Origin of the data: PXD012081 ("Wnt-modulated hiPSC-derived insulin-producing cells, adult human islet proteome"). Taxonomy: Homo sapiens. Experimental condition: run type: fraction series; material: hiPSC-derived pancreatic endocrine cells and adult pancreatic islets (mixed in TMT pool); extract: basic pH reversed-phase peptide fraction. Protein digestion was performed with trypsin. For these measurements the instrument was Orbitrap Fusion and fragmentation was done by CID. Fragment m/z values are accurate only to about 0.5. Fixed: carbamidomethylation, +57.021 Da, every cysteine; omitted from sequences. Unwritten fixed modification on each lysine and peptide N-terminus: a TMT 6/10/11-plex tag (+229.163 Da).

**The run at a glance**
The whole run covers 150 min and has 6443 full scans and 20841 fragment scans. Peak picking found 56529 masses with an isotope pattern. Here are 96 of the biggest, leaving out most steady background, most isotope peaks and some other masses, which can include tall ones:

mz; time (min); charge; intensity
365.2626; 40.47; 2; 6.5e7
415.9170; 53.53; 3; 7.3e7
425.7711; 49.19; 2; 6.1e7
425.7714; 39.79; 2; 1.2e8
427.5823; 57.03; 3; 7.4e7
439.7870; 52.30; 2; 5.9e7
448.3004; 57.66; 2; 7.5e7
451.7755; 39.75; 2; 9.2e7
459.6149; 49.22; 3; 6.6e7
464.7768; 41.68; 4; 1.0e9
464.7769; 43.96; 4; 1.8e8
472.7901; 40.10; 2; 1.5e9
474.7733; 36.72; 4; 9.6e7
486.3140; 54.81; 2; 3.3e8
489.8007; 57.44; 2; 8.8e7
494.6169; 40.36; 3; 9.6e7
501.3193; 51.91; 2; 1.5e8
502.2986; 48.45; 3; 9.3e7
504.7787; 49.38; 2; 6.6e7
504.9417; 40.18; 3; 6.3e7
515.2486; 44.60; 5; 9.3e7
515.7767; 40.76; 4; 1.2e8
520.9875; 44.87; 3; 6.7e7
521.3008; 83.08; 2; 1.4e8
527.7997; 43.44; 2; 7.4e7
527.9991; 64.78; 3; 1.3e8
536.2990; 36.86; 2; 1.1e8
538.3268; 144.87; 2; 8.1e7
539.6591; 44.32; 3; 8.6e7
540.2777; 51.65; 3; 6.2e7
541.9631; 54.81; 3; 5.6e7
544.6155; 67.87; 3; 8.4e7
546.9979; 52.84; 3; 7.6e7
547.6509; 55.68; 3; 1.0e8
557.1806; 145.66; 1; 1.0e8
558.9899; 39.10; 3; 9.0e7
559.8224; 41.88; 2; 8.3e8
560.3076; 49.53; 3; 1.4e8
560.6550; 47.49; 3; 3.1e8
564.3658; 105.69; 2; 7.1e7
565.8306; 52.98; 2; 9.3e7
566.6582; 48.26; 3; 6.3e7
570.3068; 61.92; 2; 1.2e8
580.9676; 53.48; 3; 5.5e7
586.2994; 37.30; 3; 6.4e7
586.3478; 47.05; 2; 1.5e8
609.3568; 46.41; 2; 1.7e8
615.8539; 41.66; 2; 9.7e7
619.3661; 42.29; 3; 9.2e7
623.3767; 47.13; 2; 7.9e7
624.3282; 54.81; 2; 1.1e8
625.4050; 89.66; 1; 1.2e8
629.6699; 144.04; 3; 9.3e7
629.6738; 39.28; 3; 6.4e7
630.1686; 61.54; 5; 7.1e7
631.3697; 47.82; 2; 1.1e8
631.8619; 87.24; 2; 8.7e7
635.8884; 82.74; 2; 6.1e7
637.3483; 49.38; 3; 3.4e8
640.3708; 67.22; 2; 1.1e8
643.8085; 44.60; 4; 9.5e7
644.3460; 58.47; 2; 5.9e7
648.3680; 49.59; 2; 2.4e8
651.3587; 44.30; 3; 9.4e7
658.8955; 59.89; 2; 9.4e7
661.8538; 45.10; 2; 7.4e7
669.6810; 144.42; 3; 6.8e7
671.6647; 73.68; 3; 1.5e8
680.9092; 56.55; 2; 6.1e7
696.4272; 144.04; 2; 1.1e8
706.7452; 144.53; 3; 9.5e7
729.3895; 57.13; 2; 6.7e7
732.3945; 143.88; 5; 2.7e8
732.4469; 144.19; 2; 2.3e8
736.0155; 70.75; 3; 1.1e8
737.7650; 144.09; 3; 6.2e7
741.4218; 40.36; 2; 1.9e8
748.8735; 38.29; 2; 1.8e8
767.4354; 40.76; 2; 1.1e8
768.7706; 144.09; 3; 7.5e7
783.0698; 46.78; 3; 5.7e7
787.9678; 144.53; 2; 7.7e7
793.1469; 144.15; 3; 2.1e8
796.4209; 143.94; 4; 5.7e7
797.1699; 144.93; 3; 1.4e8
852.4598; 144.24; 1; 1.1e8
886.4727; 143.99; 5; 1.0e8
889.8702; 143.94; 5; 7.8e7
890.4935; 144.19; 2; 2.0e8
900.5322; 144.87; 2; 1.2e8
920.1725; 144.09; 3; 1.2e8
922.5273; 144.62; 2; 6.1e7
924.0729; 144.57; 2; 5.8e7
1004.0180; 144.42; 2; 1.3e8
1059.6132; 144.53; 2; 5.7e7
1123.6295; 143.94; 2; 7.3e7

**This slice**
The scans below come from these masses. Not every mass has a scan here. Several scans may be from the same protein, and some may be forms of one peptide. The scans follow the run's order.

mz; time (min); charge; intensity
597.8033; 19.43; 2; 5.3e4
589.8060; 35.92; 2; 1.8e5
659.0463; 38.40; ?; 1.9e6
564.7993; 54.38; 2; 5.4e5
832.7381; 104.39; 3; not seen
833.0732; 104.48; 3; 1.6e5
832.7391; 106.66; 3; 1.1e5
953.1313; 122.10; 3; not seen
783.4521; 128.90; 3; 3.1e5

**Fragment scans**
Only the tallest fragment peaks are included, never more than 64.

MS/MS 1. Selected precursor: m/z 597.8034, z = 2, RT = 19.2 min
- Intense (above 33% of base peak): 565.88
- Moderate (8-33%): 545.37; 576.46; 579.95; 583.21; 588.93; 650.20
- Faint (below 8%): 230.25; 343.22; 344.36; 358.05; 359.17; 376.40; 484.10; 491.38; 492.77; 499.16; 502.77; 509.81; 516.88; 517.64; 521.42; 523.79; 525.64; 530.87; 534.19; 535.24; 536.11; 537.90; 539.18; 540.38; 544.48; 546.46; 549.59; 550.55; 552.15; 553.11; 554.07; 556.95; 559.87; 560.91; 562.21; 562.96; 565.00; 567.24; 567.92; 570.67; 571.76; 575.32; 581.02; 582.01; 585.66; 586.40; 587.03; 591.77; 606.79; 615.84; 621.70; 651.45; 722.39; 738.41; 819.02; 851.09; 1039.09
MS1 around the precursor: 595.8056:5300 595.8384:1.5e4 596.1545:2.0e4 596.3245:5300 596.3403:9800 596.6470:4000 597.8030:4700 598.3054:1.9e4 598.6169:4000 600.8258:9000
Ion assignments:
y6 650.20
b3 545.37
precursor-H2O^2+ 588.93
b3 isotope 546.46
Best candidate: LSDSPSM[Oxidation]GR - good
From: Protocadherin-7 (PCDH7, O60245)

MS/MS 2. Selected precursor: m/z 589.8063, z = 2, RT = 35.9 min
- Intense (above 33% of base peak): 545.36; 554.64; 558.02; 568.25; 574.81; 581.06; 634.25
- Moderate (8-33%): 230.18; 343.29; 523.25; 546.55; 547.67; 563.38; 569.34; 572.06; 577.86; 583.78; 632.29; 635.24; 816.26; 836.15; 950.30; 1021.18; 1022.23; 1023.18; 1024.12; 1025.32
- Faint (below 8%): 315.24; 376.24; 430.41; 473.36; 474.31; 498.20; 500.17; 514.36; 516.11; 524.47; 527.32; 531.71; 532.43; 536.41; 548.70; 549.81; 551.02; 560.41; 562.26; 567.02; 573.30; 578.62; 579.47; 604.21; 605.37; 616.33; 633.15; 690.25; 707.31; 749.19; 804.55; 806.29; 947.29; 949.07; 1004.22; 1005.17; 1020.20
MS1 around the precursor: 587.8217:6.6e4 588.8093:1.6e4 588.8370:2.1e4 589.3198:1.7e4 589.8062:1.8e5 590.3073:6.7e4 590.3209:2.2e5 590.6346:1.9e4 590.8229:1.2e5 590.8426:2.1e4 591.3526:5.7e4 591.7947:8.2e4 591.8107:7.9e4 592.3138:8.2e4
Ion assignments:
y6 634.25
y7 749.19
y8 836.15
b1 343.29
b2 430.41
b3 545.36
b4 632.29
b6 816.26
b7 947.29
y6-H2O 616.33
b3-H2O 527.32
a1 315.24
precursor-H2O^2+ 581.06
b3 isotope 546.55
b4 isotope 633.15
y6 isotope 635.24
Best candidate: LSDSPSMGR - firm
From: Protocadherin-7 (PCDH7, O60245)

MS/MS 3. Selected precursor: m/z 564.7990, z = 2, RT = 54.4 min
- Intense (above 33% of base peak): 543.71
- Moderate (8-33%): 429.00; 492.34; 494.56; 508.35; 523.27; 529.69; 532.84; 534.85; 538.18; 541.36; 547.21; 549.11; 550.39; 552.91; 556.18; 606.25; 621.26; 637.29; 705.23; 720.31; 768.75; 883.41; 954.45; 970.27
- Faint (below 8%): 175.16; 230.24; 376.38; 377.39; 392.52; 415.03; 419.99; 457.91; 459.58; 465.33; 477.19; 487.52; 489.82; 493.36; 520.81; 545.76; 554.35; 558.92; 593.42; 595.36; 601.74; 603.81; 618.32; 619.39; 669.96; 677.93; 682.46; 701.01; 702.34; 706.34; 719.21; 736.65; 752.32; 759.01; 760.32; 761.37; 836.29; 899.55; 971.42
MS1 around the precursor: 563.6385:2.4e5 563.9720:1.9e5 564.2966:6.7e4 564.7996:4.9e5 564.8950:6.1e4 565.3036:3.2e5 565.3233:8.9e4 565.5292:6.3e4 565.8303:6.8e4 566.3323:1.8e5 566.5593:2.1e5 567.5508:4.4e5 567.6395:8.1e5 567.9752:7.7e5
Ion assignments:
y1 175.16
y4 508.35
y5 637.29
y6 752.32
b2 492.34
b3 621.26
b4 720.31
b5 883.41
b6 954.45
y5-H2O 619.39
b4-H2O 702.34
a3 593.42
b2 isotope 493.36
Best candidate: FDEVYAR - firm
From: Ectonucleoside triphosphate diphosphohydrolase 3 (ENTPD3, O75355)

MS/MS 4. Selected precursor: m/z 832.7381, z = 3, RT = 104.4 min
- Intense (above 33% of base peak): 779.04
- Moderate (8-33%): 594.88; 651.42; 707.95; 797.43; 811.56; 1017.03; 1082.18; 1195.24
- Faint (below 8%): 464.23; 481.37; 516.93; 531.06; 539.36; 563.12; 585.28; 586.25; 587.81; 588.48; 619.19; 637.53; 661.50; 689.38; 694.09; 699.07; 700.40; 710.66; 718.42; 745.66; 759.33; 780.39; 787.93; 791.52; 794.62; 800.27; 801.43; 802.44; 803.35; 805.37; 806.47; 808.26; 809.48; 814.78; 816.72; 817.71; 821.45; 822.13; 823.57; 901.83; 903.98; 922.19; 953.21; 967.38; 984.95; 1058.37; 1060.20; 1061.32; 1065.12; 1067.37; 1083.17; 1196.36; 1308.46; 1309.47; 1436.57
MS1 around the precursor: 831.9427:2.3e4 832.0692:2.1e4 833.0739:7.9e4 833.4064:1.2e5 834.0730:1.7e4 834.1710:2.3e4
Ion assignments:
y5 563.12
y6 694.09
y7 808.26
y8 922.19
y9 1082.18
y10 1195.24
y11 1308.46
y12 1436.57
b8 1060.20
b9^2+ 594.88
b10^2+ 651.42
b11^2+ 707.95
b14^2+ 901.83
b15^2+ 967.38
b16^2+ 1017.03
b17^2+ 1067.37
b12-H2O^2+ or b12-NH3^2+ 779.04
b8 isotope 1061.32
y9 isotope 1083.17
y10 isotope 1196.36
y11 isotope 1309.47
Best candidate: AFHDM[Oxidation]GGVQLICNNMVTSTR - firm
From: Dual E2 ubiquitin-conjugating enzyme/E3 ubiquitin-protein ligase BIRC6 (BIRC6, Q9NR09)

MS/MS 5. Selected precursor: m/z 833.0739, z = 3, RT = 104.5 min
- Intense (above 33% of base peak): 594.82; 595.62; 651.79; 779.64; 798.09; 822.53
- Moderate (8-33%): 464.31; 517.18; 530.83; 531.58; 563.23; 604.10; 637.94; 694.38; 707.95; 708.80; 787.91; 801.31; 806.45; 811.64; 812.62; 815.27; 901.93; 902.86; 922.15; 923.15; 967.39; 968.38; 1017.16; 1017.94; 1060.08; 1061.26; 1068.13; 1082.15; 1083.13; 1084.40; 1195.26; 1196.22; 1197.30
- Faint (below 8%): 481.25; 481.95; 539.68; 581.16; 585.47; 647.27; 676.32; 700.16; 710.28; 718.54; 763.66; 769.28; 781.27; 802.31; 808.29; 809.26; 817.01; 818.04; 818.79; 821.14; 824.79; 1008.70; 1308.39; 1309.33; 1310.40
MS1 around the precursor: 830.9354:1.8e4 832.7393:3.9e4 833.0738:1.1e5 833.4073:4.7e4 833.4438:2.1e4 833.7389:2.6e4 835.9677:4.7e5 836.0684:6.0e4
Ion assignments:
y4 464.31
y5 563.23
y6 694.38
y7 808.29
y8 922.15
y9 1082.15
y11 1308.39
b4 700.16
b7^2+ 481.25
b8^2+ 530.83
b9^2+ 594.82
b10^2+ 651.79
b11^2+ 707.95
b14^2+ 901.93
b15^2+ 967.39
b16^2+ 1017.16
y6-H2O 676.32
b12^2+ or y14-H2O^2+ 787.91
Best candidate: AFHDM[Oxidation]GGVQLICNNMVTSTR selected as M+1 - firm
From: Dual E2 ubiquitin-conjugating enzyme/E3 ubiquitin-protein ligase BIRC6 (BIRC6, Q9NR09)

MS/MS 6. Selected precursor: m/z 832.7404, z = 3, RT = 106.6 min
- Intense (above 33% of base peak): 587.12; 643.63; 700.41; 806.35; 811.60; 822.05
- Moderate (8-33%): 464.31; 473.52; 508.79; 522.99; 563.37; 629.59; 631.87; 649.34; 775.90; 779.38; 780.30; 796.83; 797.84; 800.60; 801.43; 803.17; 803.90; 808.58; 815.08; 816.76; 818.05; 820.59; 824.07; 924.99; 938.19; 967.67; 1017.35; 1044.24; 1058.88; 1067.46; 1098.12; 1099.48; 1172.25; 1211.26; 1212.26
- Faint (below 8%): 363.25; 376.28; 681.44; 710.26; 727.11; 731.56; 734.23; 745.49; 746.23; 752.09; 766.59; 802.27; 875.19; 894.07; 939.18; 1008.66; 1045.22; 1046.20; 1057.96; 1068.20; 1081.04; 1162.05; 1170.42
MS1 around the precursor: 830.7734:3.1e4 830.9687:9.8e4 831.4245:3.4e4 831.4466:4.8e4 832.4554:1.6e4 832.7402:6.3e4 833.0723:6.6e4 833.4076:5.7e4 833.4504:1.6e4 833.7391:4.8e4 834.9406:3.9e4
Same precursor as scan 4, but 2 min later. A modification may sit on another residue here, which would move the fragments between the two sites. Shared peaks include that scan's b15^2+, b16^2+ and b17^2+.
Ion assignments:
y6 710.26
y7 824.07
y8 938.19
y9 1098.12
y10 1211.26
b8 1044.24
b9 1172.25
b9^2+ 587.12
b10^2+ 643.63
b12^2+ 780.30
b15^2+ 967.67
b16^2+ 1017.35
b17^2+ 1067.46
a5 803.17
y8 isotope 939.18
b8 isotope 1045.22
y10 isotope 1212.26
Best candidate: AFHDMGGVQLICNNM[Oxidation]VTSTR - firm
From: Dual E2 ubiquitin-conjugating enzyme/E3 ubiquitin-protein ligase BIRC6 (BIRC6, Q9NR09)

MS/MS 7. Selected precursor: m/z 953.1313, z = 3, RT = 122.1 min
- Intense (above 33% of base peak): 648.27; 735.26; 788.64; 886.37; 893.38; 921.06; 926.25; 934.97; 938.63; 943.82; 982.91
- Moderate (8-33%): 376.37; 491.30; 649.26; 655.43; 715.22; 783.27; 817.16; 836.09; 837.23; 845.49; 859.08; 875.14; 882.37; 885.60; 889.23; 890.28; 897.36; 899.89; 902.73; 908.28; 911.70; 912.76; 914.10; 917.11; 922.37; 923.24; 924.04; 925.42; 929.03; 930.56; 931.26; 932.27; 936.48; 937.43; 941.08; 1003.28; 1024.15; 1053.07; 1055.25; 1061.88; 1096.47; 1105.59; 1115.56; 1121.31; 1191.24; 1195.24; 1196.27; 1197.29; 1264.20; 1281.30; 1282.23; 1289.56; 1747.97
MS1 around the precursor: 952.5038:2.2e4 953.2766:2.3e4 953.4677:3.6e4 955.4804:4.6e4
Ion assignments:
y6 648.27
y7 735.26
y8 836.09
y9 893.38
y12 1195.24
b5 655.43
b7 783.27
b8 897.36
b12 1289.56
b15^2+ 788.64
b19^2+ 982.91
b21^2+ 1061.88
b22^2+ 1105.59
b21-H2O^2+ 1053.07
b22-H2O^2+ 1096.47
y6 isotope 649.26
Best candidate: AAGLLGANSASFSQASGNMGTSPSSMAR - good
From: Decreased expression in renal and prostate cancer protein (DERPC, P0CG12)

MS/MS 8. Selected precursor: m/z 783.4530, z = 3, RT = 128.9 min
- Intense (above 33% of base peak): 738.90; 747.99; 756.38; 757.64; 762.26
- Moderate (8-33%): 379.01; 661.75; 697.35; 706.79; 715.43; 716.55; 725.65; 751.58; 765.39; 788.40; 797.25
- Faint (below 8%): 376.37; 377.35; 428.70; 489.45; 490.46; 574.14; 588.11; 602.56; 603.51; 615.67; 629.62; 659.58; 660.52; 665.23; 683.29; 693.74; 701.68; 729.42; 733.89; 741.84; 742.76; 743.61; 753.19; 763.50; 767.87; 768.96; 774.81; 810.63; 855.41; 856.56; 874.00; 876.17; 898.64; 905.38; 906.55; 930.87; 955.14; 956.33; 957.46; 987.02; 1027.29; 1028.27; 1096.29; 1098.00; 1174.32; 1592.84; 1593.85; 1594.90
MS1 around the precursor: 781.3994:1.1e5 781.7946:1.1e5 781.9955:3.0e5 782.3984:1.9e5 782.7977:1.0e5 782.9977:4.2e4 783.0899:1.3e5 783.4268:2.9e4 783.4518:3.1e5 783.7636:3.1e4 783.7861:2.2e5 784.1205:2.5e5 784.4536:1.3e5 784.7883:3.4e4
Ion assignments:
y1 376.37
y2 489.45
y3 602.56
y4 659.58
y5 756.38
y5^2+ 379.01
b10^2+ 661.75
b11^2+ 697.35
b13 1592.84
b13^2+ 797.25
b15^2+ 874.00
b16^2+ 930.87
b17^2+ 987.02
b13-H2O^2+ or b13-NH3^2+ 788.40
y1 isotope 377.35
y2 isotope 490.46
y4 isotope 660.52
b13 isotope 1593.85
Best candidate: ARPGEITGYM[Oxidation]ATVPGLLK - firm
From: Myeloid-associated differentiation marker (MYADM, Q96S97)

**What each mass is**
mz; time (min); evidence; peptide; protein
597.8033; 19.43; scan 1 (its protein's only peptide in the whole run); LSDSPSM[Oxidation]GR; PCDH7 (rests on one peptide)
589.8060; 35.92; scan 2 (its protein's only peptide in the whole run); LSDSPSMGR; PCDH7 (rests on one peptide)
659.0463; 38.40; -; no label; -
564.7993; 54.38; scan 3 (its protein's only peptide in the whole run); FDEVYAR; ENTPD3 (rests on one peptide)
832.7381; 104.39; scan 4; AFHDM[Oxidation]GGVQLICNNMVTSTR; BIRC6
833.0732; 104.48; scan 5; AFHDM[Oxidation]GGVQLICNNMVTSTR selected as M+1; BIRC6
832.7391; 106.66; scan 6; AFHDMGGVQLICNNM[Oxidation]VTSTR; BIRC6
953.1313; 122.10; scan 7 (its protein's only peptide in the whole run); AAGLLGANSASFSQASGNMGTSPSSMAR; DERPC (rests on one peptide)
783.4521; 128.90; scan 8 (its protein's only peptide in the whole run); ARPGEITGYM[Oxidation]ATVPGLLK; MYADM (rests on one peptide)